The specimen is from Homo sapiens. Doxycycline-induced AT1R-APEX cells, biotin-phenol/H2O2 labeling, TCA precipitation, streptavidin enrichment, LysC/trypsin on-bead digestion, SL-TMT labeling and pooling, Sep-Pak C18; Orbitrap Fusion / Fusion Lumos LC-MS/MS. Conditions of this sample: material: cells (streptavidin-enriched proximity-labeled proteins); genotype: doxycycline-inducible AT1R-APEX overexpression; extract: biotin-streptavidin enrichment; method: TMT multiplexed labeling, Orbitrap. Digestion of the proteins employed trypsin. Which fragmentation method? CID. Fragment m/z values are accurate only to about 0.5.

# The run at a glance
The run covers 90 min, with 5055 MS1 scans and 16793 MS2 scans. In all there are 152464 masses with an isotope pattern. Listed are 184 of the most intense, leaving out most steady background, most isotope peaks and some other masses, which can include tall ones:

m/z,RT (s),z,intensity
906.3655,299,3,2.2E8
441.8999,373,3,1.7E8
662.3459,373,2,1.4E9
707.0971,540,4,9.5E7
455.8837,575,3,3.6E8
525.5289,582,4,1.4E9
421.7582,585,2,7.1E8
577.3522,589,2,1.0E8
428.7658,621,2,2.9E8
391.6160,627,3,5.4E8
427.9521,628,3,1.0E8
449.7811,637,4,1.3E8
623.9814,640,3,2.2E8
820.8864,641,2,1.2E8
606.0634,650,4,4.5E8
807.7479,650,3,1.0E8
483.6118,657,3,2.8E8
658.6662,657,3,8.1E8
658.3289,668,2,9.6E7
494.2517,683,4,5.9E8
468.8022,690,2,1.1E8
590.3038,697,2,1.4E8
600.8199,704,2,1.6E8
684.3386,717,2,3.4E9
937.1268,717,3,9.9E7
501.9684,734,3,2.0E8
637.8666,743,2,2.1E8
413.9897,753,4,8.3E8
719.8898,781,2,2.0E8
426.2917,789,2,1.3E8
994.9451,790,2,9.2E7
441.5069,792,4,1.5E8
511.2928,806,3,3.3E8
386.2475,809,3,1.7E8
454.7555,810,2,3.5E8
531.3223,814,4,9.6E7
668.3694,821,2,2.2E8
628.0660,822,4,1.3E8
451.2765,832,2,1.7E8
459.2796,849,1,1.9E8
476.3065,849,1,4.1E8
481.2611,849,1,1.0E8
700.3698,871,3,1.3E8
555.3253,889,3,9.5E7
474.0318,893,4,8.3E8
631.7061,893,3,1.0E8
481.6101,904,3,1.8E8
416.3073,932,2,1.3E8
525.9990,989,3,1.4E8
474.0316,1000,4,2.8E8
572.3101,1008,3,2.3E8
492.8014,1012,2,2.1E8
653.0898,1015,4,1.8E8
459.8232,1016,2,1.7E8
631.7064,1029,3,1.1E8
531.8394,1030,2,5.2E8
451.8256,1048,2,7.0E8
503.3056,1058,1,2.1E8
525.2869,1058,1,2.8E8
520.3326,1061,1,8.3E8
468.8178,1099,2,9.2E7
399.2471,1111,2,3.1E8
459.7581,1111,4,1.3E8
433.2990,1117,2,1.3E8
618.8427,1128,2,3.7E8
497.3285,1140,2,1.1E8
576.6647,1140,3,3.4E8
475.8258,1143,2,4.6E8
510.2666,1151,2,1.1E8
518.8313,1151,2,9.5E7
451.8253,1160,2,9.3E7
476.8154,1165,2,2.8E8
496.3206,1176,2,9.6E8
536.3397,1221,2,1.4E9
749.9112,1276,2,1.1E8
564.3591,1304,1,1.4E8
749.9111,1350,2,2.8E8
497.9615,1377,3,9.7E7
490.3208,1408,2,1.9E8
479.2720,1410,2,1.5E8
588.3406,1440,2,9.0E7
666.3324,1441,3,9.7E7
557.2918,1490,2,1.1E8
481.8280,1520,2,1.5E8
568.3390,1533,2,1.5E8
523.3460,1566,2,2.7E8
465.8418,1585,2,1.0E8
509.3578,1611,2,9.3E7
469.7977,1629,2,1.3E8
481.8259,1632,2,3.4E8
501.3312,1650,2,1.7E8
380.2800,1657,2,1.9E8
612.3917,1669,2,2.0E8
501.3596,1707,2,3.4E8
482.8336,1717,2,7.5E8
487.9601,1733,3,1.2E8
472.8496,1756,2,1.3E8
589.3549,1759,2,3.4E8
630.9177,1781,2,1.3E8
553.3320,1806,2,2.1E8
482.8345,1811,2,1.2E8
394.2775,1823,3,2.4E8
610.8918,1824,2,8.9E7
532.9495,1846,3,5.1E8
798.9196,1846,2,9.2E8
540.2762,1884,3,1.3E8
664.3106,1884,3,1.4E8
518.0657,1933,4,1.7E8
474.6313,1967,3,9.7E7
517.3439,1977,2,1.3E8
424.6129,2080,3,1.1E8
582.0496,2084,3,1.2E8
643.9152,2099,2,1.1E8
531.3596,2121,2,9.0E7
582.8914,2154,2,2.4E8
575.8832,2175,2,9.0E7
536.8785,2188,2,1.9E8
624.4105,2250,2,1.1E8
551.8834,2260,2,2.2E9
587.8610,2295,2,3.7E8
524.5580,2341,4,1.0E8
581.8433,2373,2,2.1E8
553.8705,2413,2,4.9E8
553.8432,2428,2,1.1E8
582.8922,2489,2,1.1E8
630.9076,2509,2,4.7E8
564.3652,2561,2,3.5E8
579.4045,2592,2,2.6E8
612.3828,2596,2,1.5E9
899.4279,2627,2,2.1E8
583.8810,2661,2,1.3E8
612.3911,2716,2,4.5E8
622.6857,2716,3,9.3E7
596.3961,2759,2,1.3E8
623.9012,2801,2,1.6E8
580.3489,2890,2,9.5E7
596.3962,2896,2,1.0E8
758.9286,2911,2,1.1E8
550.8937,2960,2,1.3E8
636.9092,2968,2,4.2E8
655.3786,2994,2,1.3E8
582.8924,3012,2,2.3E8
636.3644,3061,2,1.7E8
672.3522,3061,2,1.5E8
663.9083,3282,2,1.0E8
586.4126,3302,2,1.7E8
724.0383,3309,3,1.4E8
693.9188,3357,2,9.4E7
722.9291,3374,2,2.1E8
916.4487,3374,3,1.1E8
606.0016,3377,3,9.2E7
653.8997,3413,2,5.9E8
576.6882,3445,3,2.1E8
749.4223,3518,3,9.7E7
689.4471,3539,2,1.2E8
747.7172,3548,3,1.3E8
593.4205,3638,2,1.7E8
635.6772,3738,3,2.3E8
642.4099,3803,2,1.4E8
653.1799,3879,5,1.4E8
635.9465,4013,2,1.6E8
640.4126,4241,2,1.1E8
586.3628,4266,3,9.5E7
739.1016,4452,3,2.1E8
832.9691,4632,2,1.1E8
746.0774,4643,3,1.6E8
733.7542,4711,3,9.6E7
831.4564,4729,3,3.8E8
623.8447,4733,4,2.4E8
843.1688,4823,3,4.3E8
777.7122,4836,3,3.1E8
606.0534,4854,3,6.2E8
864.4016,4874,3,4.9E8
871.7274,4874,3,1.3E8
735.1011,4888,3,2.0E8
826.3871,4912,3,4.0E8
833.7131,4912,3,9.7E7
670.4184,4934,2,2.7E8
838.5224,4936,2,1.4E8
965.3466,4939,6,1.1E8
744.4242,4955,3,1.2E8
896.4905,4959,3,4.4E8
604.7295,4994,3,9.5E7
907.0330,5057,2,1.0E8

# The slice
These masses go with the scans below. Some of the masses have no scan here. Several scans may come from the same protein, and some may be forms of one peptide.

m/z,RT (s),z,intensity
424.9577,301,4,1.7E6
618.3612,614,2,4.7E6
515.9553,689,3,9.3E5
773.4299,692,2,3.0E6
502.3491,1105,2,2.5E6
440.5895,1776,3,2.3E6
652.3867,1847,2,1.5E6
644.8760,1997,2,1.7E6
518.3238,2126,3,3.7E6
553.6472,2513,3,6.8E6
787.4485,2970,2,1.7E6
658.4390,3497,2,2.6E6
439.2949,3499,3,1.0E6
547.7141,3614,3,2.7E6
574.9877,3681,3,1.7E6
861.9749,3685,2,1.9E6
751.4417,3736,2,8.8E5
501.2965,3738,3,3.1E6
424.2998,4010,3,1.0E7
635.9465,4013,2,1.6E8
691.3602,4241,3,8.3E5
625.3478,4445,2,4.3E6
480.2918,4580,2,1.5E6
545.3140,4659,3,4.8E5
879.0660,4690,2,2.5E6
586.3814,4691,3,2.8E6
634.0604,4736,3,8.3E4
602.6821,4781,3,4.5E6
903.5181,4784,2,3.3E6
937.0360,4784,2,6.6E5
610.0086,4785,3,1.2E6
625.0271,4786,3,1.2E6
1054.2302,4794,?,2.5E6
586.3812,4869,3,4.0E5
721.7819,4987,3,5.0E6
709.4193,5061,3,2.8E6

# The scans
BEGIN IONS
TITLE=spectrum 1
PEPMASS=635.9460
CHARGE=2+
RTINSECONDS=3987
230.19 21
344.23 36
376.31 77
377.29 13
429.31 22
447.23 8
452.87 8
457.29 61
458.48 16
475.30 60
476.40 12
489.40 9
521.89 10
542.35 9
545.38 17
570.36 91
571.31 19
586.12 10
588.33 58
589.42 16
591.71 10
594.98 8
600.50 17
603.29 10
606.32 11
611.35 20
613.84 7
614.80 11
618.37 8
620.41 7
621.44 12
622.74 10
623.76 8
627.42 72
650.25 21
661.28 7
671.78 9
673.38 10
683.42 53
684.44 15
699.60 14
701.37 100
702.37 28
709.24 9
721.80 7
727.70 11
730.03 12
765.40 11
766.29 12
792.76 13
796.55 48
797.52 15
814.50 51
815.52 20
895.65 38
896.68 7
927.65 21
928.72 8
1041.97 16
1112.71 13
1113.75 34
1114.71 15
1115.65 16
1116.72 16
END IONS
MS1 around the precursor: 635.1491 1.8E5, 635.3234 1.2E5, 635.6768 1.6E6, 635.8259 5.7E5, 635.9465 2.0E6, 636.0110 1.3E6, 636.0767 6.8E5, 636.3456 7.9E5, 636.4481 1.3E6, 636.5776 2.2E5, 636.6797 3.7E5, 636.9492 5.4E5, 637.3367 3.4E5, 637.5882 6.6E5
Matched peaks:
b1 344.23
y1 376.31
y1 M+1 377.29
a2 429.31
b2 457.29
b2 M+1 458.48
y2 475.30
y2 M+1 476.40
a3 542.35
b3 570.36
b3 M+1 571.31
y3 588.33
y3 M+1 589.42
b4 683.42
y4 701.37
y4 M+1 702.37
b5 796.55
y5 814.50
y5 M+1 815.52
b6 895.65
b6 M+1 896.68
y6 927.65
y6 M+1 928.72
Peptide call: [TMT6plex]-NLILLVK[TMT6plex] - 90%

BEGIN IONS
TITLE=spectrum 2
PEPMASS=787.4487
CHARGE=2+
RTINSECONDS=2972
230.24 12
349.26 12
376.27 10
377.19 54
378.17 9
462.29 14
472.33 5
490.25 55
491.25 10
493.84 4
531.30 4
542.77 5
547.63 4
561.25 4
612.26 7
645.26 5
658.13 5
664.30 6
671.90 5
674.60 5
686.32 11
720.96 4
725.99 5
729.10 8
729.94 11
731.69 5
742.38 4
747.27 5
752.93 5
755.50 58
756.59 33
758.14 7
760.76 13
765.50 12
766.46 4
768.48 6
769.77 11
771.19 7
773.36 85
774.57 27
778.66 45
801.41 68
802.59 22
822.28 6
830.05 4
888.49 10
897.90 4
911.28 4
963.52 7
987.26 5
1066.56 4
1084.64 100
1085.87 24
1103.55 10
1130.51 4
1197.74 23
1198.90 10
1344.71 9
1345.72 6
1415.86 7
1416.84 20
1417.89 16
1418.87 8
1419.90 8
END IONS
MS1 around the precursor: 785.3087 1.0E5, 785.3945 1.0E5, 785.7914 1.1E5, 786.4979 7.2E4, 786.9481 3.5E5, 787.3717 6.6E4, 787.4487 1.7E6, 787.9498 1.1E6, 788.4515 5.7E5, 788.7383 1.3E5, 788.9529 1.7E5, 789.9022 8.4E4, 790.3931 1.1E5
Matched peaks:
a1 349.26
b1 377.19
b1 M+1 378.17
a2 462.29
b2-H2O 472.33
b2 490.25
b2 M+1 491.25
y5 531.30
y11++ 542.77
y7 645.26
b4 686.32
y8 773.36
parent-H2O++ 778.66
b5 801.41
b5 M+1 802.59
y9 888.49
y11-H2O 1066.56
y11 1084.64
b9 1130.51
y12 1197.74
y12 M+1 1198.90
Peptide call: [TMT6plex]-FLPVDQGGSLVGR - 99%

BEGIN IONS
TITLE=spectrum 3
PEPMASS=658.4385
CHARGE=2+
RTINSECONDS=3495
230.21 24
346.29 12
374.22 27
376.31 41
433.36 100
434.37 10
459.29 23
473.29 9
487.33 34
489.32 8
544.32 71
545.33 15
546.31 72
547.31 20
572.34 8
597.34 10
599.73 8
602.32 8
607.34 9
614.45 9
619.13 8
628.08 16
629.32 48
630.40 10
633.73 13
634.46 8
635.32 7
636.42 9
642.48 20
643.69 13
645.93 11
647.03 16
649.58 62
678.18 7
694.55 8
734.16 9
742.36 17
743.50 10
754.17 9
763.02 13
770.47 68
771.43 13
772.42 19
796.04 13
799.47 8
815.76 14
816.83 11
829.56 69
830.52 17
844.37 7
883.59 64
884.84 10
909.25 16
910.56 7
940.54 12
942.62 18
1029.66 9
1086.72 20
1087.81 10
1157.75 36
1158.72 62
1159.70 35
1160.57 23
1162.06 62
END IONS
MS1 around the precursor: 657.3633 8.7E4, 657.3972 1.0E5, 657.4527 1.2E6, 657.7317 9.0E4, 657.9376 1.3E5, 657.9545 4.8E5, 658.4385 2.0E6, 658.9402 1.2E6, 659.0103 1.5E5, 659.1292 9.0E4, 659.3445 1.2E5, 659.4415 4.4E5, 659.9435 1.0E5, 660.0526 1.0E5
Matched peaks:
a2 346.29
b2 374.22
y1 376.31
y2 433.36
y2 M+1 434.37
a3 459.29
b3 487.33
b4 544.32
b4 M+1 545.33
y3 546.31
y3 M+1 547.31
parent-H2O++ 649.58
b6 770.47
b6 M+1 771.43
y5 772.42
y6 829.56
y6 M+1 830.52
b7 883.59
b8 940.54
y7 942.62
y8 1029.66
Peptide call: [TMT6plex]-GSIGLLLGK[TMT6plex] - 99%

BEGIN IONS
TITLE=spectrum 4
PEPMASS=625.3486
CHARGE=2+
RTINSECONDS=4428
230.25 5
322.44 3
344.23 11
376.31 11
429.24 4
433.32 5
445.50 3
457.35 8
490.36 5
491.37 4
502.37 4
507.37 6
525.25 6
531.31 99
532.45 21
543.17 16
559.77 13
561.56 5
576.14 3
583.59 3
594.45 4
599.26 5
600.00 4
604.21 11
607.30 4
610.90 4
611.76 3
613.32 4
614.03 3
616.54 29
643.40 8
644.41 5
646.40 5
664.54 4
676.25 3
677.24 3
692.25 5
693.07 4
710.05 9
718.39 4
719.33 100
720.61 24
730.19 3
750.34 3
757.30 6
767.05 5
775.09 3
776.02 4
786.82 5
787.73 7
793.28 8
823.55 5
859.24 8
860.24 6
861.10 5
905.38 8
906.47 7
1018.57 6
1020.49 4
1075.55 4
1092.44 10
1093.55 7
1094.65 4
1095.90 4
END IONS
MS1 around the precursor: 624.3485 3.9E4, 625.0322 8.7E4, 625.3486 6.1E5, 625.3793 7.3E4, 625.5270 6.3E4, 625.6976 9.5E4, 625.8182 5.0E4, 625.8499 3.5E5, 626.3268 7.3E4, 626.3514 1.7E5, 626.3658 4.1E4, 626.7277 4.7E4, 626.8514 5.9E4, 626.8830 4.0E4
Matched peaks:
b1 344.23
a2 429.24
b2 457.35
y4 531.31
y4 M+1 532.45
b3 604.21
parent-H2O++ 616.54
y5 646.40
b4 719.33
y6 793.28
b5 905.38
b6 1018.57
b7 1075.55
Peptide call: [TMT6plex]-NIFDWLGR - 99%

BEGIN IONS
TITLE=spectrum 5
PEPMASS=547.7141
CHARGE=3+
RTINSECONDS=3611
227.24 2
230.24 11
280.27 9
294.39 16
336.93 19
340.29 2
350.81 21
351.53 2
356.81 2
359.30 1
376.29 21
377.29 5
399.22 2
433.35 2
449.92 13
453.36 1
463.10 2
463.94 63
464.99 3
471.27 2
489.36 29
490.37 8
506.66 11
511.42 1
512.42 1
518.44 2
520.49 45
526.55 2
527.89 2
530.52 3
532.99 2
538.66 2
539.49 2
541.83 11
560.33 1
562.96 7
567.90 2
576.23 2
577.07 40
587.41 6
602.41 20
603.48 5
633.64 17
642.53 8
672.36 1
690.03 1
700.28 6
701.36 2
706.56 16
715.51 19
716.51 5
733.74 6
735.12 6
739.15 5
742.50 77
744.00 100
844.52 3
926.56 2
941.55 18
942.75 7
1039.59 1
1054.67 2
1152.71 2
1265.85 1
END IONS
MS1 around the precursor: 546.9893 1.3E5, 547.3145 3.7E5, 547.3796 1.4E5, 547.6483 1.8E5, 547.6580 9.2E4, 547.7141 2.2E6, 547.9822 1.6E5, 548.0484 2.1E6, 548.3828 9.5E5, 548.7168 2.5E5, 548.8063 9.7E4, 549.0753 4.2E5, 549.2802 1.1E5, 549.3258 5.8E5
Matched peaks: no ion series assigned
Peptide call: no reliable match

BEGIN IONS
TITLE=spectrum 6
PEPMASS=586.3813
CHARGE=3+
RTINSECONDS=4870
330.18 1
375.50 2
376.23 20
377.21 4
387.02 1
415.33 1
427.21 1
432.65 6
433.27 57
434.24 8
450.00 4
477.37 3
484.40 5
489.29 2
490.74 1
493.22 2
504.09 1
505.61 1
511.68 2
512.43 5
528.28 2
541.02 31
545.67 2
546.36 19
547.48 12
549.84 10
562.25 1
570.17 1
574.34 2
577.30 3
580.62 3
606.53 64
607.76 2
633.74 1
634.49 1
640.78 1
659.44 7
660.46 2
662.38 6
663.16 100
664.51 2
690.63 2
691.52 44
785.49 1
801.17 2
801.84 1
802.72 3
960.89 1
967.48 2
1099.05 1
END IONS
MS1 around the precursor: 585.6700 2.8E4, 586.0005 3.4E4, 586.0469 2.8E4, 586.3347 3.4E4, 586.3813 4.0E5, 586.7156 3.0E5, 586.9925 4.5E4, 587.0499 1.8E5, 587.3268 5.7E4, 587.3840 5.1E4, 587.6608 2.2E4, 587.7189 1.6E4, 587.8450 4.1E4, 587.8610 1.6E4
Matched peaks:
y1 376.23
y1 M+1 377.21
y2 433.27
y2 M+1 434.24
b6++ 450.00
b7-H2O++ 484.40
b8-H2O++ 541.02
y3 546.36
b8++ 549.84
parent-H2O+++ 580.62
b9++ 606.53
y4 659.44
y4 M+1 660.46
b10++ 663.16
b11++ 691.52
Peptide call: [TMT6plex]-LINSQISLLIGK[TMT6plex] - 99%

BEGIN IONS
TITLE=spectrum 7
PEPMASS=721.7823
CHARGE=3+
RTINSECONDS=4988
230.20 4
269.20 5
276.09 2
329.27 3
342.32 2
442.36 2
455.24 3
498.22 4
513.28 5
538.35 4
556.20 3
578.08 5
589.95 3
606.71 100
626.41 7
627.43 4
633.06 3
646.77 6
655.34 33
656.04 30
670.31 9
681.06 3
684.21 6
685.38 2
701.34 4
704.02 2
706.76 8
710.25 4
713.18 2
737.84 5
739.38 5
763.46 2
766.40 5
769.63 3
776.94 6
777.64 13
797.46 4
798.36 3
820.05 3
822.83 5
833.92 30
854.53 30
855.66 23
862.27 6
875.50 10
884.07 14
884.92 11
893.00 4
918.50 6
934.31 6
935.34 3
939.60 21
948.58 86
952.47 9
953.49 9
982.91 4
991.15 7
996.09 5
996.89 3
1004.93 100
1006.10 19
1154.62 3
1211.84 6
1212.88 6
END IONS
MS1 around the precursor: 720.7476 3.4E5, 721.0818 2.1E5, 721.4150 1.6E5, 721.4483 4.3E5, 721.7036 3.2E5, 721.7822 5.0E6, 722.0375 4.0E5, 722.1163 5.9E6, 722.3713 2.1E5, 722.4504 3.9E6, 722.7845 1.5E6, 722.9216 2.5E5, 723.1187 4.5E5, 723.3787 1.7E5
Matched peaks:
y2 269.20
b1 329.27
b2 442.36
y4 498.22
b7++ 606.71
b4 626.41
b4 M+1 627.43
y9++ 655.34
y11++ 769.63
b10++ 776.94
b11++ 833.92
b6 854.53
b12-NH3++ or b12-H2O++ 875.50
b12++ 884.07
b13++ 948.58
y8 952.47
b14++ 1004.93
b7 1211.84
Peptide call: [TMT6plex]-VLALLDK[TMT6plex]PPFLTQLH - 99%

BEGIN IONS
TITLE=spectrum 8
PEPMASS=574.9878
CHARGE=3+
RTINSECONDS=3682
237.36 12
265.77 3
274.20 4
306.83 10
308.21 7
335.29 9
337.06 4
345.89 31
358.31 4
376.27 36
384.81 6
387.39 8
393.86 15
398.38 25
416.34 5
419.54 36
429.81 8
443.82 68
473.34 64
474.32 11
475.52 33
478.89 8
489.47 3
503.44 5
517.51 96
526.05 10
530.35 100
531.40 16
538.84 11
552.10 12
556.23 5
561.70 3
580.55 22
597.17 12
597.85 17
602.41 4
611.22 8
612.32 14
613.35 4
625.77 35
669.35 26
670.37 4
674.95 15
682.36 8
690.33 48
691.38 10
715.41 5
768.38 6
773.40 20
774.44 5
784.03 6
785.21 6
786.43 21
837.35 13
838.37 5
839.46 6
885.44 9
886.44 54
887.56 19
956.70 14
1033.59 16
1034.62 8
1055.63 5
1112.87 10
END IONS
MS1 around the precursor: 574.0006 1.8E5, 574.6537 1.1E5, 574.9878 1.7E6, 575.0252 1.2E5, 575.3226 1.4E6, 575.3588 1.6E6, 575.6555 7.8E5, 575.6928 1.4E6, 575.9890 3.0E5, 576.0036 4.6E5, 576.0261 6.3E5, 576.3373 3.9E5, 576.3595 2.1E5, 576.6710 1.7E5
Matched peaks:
y2++ 237.36
y3++ 265.77
y4++ 345.89
y1-H2O 358.31
y1 376.27
b5++ 387.39
y5++ 419.54
b6++ 443.82
y2 473.34
y2 M+1 474.32
y6++ 475.52
b7++ 517.51
y3 530.35
y3 M+1 531.40
b8++ 597.17
b9++ 625.77
y4 690.33
y4 M+1 691.38
b5 773.40
b5 M+1 774.44
y5 837.35
y5 M+1 838.37
b6 886.44
b6 M+1 887.56
b7 1033.59
b7 M+1 1034.62
Peptide call: [TMT6plex]-INVGC[Carbamidomethyl]IFC[Carbamidomethyl]GPK[TMT6plex] - 99%

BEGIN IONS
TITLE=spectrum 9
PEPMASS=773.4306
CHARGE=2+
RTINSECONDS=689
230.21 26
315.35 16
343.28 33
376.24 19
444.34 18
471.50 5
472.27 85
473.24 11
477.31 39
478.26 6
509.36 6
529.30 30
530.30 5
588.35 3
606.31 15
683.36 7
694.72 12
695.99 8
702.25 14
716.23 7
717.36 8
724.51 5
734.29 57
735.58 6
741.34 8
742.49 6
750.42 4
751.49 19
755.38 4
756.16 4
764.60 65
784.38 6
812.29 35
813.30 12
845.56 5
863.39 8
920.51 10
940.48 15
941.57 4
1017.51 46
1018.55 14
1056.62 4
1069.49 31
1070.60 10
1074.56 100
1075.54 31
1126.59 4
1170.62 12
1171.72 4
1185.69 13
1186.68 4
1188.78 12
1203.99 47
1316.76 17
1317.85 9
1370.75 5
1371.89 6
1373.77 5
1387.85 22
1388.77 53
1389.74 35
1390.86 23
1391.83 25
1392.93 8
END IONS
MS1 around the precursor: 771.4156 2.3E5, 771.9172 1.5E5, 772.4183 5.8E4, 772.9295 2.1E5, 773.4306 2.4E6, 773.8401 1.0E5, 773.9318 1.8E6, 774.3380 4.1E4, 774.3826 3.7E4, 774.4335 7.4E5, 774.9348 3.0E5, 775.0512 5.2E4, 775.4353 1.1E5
Matched peaks:
a1 315.35
b1 343.28
y1 376.24
a2 444.34
b2 472.27
b2 M+1 473.24
y2 477.31
y2 M+1 478.26
y7++ 509.36
b3 529.30
b3 M+1 530.30
y3-H2O 588.35
y3 606.31
b5 683.36
y4-NH3 717.36
y4 734.29
parent-H2O++ 764.60
a6 784.38
b6 812.29
b6 M+1 813.30
y5-H2O 845.56
y5 863.39
y6 920.51
b7 940.48
b7 M+1 941.57
y7 1017.51
y7 M+1 1018.55
y8-H2O 1056.62
b8 1069.49
b8 M+1 1070.60
y8 1074.56
y8 M+1 1075.54
b9 1170.62
b9 M+1 1171.72
Peptide call: [TMT6plex]-LEGPGEQETK[TMT6plex] - 99%

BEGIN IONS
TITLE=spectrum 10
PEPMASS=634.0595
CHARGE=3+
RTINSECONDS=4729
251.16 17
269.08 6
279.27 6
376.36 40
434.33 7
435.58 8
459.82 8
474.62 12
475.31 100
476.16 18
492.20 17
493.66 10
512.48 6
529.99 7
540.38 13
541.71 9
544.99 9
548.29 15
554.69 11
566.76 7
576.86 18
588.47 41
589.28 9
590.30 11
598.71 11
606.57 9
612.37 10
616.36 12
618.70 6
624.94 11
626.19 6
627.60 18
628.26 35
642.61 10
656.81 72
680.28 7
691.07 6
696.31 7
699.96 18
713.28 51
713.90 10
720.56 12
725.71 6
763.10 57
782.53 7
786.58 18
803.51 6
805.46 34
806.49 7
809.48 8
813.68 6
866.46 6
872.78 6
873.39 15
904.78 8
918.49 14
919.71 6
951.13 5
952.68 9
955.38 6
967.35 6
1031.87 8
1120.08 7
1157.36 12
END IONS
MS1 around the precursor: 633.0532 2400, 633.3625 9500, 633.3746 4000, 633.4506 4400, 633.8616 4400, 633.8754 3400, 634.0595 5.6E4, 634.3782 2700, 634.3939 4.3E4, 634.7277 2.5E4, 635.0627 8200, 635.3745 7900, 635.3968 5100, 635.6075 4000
Matched peaks:
y1 376.36
b6++ 459.82
y2 475.31
y2 M+1 476.16
y8++ 548.29
y3 588.47
y3 M+1 589.28
parent-H2O+++ 628.26
b10++ 656.81
b11++ 713.28
b12++ 763.10
y5 782.53
y12++ 786.58
b5 805.46
b5 M+1 806.49
b6 918.49
Peptide call: [TMT6plex]-VVVYDLLSGHIVK[TMT6plex] - 99%

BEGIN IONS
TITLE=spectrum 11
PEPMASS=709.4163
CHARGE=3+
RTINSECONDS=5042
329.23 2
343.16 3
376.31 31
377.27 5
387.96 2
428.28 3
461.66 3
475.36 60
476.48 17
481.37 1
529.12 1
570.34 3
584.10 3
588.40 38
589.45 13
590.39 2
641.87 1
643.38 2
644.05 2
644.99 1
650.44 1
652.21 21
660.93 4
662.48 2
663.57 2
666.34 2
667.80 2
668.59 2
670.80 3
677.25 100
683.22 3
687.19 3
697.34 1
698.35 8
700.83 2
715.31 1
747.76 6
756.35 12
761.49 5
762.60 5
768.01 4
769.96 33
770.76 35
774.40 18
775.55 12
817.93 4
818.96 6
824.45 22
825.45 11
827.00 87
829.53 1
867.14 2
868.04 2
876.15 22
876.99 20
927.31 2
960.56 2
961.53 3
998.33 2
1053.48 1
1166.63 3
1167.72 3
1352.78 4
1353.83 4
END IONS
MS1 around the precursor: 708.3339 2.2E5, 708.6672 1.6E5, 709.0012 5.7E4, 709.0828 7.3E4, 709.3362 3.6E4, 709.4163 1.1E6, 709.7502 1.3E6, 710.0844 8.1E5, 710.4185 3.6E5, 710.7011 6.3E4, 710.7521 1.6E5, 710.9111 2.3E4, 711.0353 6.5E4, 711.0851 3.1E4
Matched peaks:
b1 329.23
y1 376.31
y1 M+1 377.27
y4++ 387.96
b2 428.28
y2 475.36
y2 M+1 476.48
y3-H2O 570.34
y3 588.40
y3 M+1 589.45
y8++ 652.21
b10-H2O++ 667.80
b10++ 677.25
b11++ 769.96
y4 774.40
y4 M+1 775.55
b6 824.45
b6 M+1 825.45
b13++ 876.15
y5 960.56
b9 1166.63
b9 M+1 1167.72
b10 1352.78
Peptide call: [TMT6plex]-VVGPELPMNWWIVK[TMT6plex] - 90%

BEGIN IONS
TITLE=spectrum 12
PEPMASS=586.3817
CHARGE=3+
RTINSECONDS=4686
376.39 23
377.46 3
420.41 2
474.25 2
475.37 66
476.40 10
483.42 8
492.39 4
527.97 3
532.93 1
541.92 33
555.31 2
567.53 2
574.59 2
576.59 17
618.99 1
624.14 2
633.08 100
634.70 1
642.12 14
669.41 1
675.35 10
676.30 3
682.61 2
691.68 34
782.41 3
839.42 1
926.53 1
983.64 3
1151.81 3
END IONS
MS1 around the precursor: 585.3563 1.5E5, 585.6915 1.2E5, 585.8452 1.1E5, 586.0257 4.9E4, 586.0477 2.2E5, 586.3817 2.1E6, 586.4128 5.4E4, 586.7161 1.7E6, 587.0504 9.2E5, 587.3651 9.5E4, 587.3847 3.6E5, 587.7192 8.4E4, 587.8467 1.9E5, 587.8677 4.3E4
Matched peaks:
y1 376.39
y1 M+1 377.46
y2 475.37
y2 M+1 476.40
b8-H2O++ 483.42
b8++ 492.39
b9++ 541.92
b10-H2O++ 576.59
b11-H2O++ 633.08
b11++ 642.12
y4 675.35
y4 M+1 676.30
b12++ 691.68
b5 782.41
b6 839.42
b7 926.53
b8 983.64
b10-H2O 1151.81
Peptide call: [TMT6plex]-LLVNIGSGVSIVK[TMT6plex] - 99%

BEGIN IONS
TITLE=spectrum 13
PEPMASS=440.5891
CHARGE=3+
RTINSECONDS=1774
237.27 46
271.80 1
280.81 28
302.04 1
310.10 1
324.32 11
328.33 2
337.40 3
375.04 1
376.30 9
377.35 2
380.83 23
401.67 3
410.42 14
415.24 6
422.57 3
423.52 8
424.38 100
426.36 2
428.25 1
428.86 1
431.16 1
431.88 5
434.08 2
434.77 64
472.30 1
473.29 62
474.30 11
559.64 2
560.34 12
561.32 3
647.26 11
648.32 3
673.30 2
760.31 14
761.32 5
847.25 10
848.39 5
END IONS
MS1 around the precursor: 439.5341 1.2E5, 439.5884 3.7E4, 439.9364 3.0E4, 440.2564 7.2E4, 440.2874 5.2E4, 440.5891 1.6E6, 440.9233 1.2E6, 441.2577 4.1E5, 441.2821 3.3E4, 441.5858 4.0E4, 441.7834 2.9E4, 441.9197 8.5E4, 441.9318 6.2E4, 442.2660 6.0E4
Matched peaks:
b2++ 237.27
y3++ or b3++ 280.81
y4++ 324.32
b4-H2O++ 328.33
b4++ 337.40
y1 376.30
y1 M+1 377.35
y5++ or b5++ 380.83
y6-H2O++ 415.24
y6++ 424.38
parent-H2O+++ 434.77
b2 473.29
b2 M+1 474.30
y3 560.34
y3 M+1 561.32
y4 647.26
y4 M+1 648.32
b4 673.30
b5 or y5 760.31
y6 847.25
y6 M+1 848.39
Peptide call: [TMT6plex]-DQSLSPSK[TMT6plex] - 70%; alternatively [TMT6plex]-C[Carbamidomethyl]WALSPK[TMT6plex] - 15%; alternatively another sequence or form - 15%
Another sequence also explains some of the peaks.

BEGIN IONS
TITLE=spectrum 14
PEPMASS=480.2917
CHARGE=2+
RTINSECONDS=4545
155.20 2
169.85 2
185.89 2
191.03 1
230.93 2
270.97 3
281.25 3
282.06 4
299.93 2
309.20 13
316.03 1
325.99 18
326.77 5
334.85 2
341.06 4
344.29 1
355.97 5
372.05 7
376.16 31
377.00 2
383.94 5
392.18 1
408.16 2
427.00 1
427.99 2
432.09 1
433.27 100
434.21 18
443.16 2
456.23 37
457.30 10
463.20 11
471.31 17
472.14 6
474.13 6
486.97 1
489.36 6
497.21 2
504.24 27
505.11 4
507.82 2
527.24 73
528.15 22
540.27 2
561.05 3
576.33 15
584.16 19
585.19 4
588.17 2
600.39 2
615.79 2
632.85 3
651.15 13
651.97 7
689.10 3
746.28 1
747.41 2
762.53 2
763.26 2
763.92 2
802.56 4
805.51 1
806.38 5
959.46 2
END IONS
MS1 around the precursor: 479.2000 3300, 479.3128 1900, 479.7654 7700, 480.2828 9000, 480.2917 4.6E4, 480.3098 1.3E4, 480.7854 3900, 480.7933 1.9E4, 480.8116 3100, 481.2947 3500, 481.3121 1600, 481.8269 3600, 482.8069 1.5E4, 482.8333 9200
Matched peaks: no ion series assigned
Peptide call: unknown

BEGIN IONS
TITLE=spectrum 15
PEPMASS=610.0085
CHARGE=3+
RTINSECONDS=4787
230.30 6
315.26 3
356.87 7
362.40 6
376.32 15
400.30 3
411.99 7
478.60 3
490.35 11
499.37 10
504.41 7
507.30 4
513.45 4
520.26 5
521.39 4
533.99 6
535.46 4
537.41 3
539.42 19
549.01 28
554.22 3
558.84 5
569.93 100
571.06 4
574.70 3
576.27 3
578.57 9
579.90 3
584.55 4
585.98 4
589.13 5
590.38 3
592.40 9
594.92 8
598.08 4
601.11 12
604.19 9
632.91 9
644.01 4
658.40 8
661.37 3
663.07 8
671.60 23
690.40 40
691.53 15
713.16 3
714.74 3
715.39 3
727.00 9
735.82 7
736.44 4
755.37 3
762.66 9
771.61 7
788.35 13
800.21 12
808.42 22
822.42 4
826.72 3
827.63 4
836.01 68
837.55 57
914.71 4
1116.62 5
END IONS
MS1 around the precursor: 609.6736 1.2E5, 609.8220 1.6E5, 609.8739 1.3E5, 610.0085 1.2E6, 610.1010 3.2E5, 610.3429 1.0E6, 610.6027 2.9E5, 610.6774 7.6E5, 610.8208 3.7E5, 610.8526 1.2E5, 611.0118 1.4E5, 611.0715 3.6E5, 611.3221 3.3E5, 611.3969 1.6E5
Matched peaks:
y1 376.32
b2 400.30
y3 504.41
b3 513.45
y7++ 537.41
b9++ 569.93
b4 584.55
parent-H2O+++ 604.19
y10++ 658.40
y4 690.40
b12++ 727.00
b6 755.37
y12-H2O++ 762.66
y12++ 771.61
Peptide call: [TMT6plex]-GLLAGNVFDWGAK[TMT6plex] and a sodium ion in place of a proton (+21.982 Da), position not fixed by the fragments - 90%

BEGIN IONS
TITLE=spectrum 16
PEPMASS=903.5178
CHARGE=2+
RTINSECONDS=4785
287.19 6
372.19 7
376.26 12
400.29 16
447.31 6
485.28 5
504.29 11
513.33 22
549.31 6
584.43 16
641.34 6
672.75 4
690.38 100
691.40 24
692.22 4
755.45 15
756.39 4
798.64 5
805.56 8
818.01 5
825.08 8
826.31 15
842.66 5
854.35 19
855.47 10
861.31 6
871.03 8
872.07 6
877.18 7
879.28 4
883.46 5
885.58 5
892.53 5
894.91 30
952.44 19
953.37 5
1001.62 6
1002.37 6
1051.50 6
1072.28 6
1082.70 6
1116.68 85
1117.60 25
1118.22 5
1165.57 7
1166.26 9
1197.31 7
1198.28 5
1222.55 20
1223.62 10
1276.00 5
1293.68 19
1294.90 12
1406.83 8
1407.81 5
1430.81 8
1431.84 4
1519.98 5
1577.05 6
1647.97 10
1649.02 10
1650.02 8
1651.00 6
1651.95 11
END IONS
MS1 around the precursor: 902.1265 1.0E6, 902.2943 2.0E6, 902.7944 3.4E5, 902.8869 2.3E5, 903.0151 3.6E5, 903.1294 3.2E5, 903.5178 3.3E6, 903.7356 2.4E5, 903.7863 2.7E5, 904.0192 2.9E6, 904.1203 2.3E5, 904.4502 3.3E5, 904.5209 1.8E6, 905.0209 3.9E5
Against scan 15, the neutral mass is about 21.98 Da lighter. Recurring here: that scan's b2, b3, b4, b6, y1, y3 and y4.
Matched peaks:
b1 287.19
a2 372.19
y1 376.26
b2 400.29
y2 447.31
a3 485.28
y3 504.29
b3 513.33
b4 584.43
b5 641.34
y4 690.38
y4 M+1 691.40
b6 755.45
b6 M+1 756.39
y5 805.56
y6 952.44
y6 M+1 953.37
b8 1001.62
y7 1051.50
b9 1116.68
b9 M+1 1117.60
y8 1165.57
y9 1222.55
y9 M+1 1223.62
y10 1293.68
y11 1406.83
y11 M+1 1407.81
b12 1430.81
b12 M+1 1431.84
y12 1519.98
Peptide call: [TMT6plex]-GLLAGNVFDWGAK[TMT6plex] - 99%

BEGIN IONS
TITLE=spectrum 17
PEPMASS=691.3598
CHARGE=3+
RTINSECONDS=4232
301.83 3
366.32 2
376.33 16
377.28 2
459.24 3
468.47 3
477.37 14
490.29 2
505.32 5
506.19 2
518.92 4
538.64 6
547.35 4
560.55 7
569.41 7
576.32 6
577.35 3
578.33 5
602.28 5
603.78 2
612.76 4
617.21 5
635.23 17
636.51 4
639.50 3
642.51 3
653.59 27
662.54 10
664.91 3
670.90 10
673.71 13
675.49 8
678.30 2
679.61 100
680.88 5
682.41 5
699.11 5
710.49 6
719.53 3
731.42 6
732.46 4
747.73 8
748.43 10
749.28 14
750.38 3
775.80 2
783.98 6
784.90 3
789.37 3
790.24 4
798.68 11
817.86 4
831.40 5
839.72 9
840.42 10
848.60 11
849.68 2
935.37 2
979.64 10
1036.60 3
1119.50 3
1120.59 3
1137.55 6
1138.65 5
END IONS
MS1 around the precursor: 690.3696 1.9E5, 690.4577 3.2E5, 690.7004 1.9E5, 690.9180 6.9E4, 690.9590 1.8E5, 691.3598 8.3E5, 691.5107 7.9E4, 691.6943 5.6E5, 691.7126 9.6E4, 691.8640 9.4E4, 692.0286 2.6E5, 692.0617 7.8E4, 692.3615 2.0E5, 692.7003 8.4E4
Matched peaks:
y1 376.33
y2 477.37
y8++ 547.35
y3 578.33
y4 635.23
b9-H2O++ 653.59
b9++ or b4 662.54
y5-H2O 731.42
y5 749.28
y5 M+1 750.38
b12++ 798.68
y13-H2O++ or b13-H2O++ 839.72
y13++ or b5 848.60
b6 979.64
b8 1137.55
b8 M+1 1138.65
Peptide call: [TMT6plex]-FGEVWMGTWNGTTK[TMT6plex] - 99%

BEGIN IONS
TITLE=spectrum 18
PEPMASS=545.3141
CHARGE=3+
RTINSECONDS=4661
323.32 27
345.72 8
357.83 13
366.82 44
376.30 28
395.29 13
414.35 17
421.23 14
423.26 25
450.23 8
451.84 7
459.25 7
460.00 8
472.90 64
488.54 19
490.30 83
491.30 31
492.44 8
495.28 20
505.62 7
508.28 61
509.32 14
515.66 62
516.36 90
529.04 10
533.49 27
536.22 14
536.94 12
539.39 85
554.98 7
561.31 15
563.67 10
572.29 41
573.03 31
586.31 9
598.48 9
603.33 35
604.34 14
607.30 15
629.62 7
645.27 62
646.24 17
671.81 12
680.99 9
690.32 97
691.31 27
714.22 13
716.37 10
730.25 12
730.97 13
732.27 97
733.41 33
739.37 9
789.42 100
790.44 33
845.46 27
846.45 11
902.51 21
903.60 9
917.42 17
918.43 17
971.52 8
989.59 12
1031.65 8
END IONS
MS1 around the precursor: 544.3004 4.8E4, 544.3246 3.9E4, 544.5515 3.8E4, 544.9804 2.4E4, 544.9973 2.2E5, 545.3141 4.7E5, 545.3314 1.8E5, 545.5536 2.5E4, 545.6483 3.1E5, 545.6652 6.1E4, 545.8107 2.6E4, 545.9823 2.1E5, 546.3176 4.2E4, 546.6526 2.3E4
Matched peaks:
y5++ 323.32
y6++ 366.82
b2 or y7-H2O++ 414.35
y3 421.23
y7++ 423.26
b6++ 451.84
y8++ 472.90
b7++ 495.28
y4 508.28
y4 M+1 509.32
parent-H2O+++ 539.39
b8-H2O++ 554.98
b3 561.31
b9-H2O++ 598.48
b9++ 607.30
y5 645.27
y5 M+1 646.24
b10-H2O++ 671.81
b10++ 680.99
b4 690.32
b4 M+1 691.31
y6 732.27
y6 M+1 733.41
b5 789.42
b5 M+1 790.44
y7 845.46
y7 M+1 846.45
b6 902.51
b6 M+1 903.60
b7-H2O 971.52
b7 989.59
Peptide call: [TMT6plex]-ALFEVISHSFVR - 99%

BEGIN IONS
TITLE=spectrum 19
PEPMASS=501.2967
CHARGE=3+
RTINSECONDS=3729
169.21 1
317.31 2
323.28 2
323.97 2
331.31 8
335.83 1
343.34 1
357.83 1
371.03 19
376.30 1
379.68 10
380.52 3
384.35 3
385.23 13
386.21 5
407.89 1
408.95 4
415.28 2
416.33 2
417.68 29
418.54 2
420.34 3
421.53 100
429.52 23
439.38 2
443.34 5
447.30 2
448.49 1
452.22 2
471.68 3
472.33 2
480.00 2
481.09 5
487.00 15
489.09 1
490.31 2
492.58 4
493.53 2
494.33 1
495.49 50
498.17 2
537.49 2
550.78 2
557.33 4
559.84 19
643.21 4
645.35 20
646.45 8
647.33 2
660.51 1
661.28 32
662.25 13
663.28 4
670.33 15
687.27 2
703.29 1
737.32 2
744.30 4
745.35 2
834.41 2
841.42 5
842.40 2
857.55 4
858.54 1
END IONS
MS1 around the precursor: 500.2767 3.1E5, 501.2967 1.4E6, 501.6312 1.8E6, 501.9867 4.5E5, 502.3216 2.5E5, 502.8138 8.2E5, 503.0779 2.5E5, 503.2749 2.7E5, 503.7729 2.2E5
Matched peaks:
b6++ 379.68
y3 385.23
y3 M+1 386.21
y7++ 421.53
b7++ 429.52
y8++ 471.68
parent-H2O+++ 495.49
b5-H2O 643.21
y5 645.35
y5 M+1 646.45
b5 661.28
b5 M+1 662.25
y6 744.30
y6 M+1 745.35
y7 841.42
y7 M+1 842.40
b7 857.55
b7 M+1 858.54
Peptide call: [TMT6plex]-MAGATPVFIPLR - 99%

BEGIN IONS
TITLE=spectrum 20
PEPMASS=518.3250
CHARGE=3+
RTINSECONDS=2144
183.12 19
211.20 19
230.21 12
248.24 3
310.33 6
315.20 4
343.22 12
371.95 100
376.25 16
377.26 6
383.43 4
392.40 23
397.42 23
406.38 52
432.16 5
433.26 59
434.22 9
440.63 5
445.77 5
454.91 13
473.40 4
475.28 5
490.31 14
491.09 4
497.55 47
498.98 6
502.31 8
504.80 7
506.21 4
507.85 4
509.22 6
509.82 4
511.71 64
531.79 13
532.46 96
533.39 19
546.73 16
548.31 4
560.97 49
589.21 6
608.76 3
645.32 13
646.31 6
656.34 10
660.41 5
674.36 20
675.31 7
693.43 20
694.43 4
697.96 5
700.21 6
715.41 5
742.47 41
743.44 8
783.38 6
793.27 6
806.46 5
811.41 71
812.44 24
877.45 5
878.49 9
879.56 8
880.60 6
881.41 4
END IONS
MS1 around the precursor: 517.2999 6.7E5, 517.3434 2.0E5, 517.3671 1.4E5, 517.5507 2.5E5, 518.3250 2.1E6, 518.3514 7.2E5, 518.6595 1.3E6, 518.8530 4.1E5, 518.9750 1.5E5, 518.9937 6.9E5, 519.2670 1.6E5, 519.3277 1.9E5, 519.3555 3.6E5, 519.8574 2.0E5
Matched peaks:
y5++ 371.95
y1 376.25
b5-H2O++ 397.42
b5++ 406.38
y2 433.26
y2 M+1 434.22
b6++ 454.91
b2 490.31
b7-H2O++ 502.31
b7++ 511.71
y8++ or y3 532.46
b8++ 560.97
y4 645.32
y4 M+1 646.31
b4-H2O 656.34
b4 674.36
b4 M+1 675.31
y5 742.47
y5 M+1 743.44
b5 811.41
b5 M+1 812.44
Peptide call: [TMT6plex]-FLPSHPIVGK[TMT6plex] - 99%

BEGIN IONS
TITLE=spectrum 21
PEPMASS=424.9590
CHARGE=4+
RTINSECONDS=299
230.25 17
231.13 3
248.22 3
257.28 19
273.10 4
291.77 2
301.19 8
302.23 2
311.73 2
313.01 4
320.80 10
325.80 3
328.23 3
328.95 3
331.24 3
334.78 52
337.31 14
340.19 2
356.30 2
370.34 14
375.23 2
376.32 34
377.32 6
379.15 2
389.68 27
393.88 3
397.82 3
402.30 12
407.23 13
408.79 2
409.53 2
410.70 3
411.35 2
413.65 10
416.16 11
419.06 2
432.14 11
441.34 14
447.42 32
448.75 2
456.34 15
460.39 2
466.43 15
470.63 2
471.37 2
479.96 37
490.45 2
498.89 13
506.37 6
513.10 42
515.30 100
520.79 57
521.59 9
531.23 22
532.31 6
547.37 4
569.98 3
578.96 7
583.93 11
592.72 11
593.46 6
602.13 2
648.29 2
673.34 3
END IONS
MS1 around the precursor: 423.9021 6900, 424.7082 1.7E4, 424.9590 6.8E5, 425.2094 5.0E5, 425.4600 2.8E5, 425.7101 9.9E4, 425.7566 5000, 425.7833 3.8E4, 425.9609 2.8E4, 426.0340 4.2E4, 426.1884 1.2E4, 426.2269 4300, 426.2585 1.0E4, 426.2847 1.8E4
Matched peaks:
y2++ or b4-H2O++ 257.28
a2 273.10
b2 301.19
b5++ 334.78
y3++ 337.31
b6++ 370.34
y1 376.32
y1 M+1 377.32
y8+++ or b10-H2O+++ 389.68
b3 402.30
b11+++ 441.34
b8-H2O++ 447.42
b8++ 456.34
y10+++ 466.43
y6++ 479.96
b9++ or y2 513.10
y7++ 515.30
y11+++ 520.79
b4 531.23
b4 M+1 532.31
y8++ or b10-H2O++ 583.93
b10++ 592.72
y3 673.34
Peptide call: HYTEHADGLC[Carbamidomethyl]HK[TMT6plex] - 98%

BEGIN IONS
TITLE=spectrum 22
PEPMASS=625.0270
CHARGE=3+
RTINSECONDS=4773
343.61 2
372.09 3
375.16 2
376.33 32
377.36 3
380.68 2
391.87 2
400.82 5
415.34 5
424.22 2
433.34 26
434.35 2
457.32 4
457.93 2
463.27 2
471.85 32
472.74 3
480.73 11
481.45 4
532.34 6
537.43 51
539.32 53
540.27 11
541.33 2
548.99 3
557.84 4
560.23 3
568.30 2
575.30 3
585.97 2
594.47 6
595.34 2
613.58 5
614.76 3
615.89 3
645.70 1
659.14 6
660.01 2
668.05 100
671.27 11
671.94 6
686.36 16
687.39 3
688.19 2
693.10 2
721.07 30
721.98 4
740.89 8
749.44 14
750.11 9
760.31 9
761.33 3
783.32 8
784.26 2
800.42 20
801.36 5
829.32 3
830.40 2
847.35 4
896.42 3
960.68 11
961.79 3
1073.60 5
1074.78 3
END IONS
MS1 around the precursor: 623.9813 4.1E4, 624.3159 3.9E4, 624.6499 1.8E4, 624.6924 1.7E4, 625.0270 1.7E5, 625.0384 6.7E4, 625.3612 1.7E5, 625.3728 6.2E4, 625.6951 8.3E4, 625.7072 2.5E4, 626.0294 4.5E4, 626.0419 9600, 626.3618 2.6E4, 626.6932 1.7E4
Matched peaks:
y1 376.33
y1 M+1 377.36
b7-H2O++ 471.85
b7++ 480.73
a3 532.34
b8++ 537.43
y2 539.32
y2 M+1 540.27
b3 560.23
b9++ 594.47
b10++ 668.05
y3 686.36
y3 M+1 687.39
b11-H2O++ or b11-NH3++ 740.89
b11++ 749.44
b5 760.31
b5 M+1 761.33
y4 800.42
y4 M+1 801.36
b6 847.35
b7 960.68
b7 M+1 961.79
b8 1073.60
b8 M+1 1074.78
Peptide call: [TMT6plex]-IGC[Carbamidomethyl]TVSLLNFYK[TMT6plex] - 99%

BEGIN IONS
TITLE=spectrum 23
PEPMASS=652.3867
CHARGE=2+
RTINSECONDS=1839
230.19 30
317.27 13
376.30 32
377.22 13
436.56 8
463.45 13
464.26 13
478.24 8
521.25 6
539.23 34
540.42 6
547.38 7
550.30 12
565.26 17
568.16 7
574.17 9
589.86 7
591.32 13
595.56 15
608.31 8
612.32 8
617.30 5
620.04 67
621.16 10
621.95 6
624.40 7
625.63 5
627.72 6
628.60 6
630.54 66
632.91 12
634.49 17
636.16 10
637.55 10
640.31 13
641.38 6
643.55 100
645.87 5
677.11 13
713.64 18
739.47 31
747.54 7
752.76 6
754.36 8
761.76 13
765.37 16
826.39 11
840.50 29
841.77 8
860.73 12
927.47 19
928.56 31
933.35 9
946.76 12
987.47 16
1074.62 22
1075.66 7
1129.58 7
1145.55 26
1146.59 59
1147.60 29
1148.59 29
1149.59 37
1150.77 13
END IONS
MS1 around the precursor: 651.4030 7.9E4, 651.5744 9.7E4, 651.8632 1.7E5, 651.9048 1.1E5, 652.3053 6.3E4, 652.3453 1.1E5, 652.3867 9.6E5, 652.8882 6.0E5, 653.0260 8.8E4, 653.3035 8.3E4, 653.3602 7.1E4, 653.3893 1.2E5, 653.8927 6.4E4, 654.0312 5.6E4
Matched peaks:
y1 376.30
b1 377.22
y2 463.45
b2 478.24
y3 550.30
b3 591.32
parent-H2O++ 643.55
b4 754.36
y5 826.39
y6 927.47
b6 928.56
Peptide call: [TMT6plex]-FTLYSSK[TMT6plex] - 90%

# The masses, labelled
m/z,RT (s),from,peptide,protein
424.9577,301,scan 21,HYTEHADGLC[Carbamidomethyl]HK[TMT6plex],YES1
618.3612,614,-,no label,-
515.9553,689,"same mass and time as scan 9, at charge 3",[TMT6plex]-LEGPGEQETK[TMT6plex],SLC29A1
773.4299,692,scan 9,[TMT6plex]-LEGPGEQETK[TMT6plex],SLC29A1
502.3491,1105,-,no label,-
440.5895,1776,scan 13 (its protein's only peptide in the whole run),[TMT6plex]-DQSLSPSK[TMT6plex] (uncertain),"MAGI3, if the peptide is right (rests on one peptide)"
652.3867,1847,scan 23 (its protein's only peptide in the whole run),[TMT6plex]-FTLYSSK[TMT6plex],CDK14 (rests on one peptide)
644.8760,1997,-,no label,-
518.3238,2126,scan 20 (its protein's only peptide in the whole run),[TMT6plex]-FLPSHPIVGK[TMT6plex],NEK4 (rests on one peptide)
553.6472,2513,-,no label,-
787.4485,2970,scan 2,[TMT6plex]-FLPVDQGGSLVGR,DSG2
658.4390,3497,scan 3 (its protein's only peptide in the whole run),[TMT6plex]-GSIGLLLGK[TMT6plex],AMOTL1 (rests on one peptide)
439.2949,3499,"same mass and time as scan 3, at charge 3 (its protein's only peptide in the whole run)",[TMT6plex]-GSIGLLLGK[TMT6plex],AMOTL1 (rests on one peptide)
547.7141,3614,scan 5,no label,-
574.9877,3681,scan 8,[TMT6plex]-INVGC[Carbamidomethyl]IFC[Carbamidomethyl]GPK[TMT6plex],HBS1L
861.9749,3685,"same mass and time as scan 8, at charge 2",[TMT6plex]-INVGC[Carbamidomethyl]IFC[Carbamidomethyl]GPK[TMT6plex],HBS1L
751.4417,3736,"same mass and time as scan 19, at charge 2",[TMT6plex]-MAGATPVFIPLR,KYAT3
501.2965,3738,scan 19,[TMT6plex]-MAGATPVFIPLR,KYAT3
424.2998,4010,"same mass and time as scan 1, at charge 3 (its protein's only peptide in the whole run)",[TMT6plex]-NLILLVK[TMT6plex],OAS3 (rests on one peptide)
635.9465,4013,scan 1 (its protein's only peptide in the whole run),[TMT6plex]-NLILLVK[TMT6plex],OAS3 (rests on one peptide)
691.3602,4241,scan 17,[TMT6plex]-FGEVWMGTWNGTTK[TMT6plex],YES1
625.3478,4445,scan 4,[TMT6plex]-NIFDWLGR,SLC29A1
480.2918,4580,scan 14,no label,-
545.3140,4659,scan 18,[TMT6plex]-ALFEVISHSFVR,SNX27
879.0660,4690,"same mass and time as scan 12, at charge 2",[TMT6plex]-LLVNIGSGVSIVK[TMT6plex],PANK4
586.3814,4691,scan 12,[TMT6plex]-LLVNIGSGVSIVK[TMT6plex],PANK4
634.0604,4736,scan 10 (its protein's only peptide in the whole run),[TMT6plex]-VVVYDLLSGHIVK[TMT6plex],DCAF11 (rests on one peptide)
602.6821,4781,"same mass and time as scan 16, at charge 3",[TMT6plex]-GLLAGNVFDWGAK[TMT6plex],PANK4
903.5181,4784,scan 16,[TMT6plex]-GLLAGNVFDWGAK[TMT6plex],PANK4
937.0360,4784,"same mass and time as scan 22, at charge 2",[TMT6plex]-IGC[Carbamidomethyl]TVSLLNFYK[TMT6plex],DOCK4
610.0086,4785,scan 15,[TMT6plex]-GLLAGNVFDWGAK[TMT6plex] with a sodium ion in place of a proton (+21.982 Da) (unlocalised),PANK4
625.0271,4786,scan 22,[TMT6plex]-IGC[Carbamidomethyl]TVSLLNFYK[TMT6plex],DOCK4
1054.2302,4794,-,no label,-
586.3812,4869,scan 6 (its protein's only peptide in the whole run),[TMT6plex]-LINSQISLLIGK[TMT6plex],PIK3CD (rests on one peptide)
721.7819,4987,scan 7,[TMT6plex]-VLALLDK[TMT6plex]PPFLTQLH,PRKCA
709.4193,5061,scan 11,[TMT6plex]-VVGPELPMNWWIVK[TMT6plex],KANK1

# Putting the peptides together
- Scans 4 and 9: 2 peptides of Equilibrative nucleoside transporter 1 (SLC29A1, Q99808). These scans cover residues 240-249 and 338-345 of its 456 residues.
- Scans 12, 15 and 16: 2 peptides of 4'-phosphopantetheine phosphatase (PANK4, Q9NVE7). These scans cover residues 190-202 and 560-572 of its 773 residues.
- Scans 17 and 21: 2 peptides of Tyrosine-protein kinase Yes (YES1, P07947). These scans cover residues 239-250 and 288-301 of its 543 residues.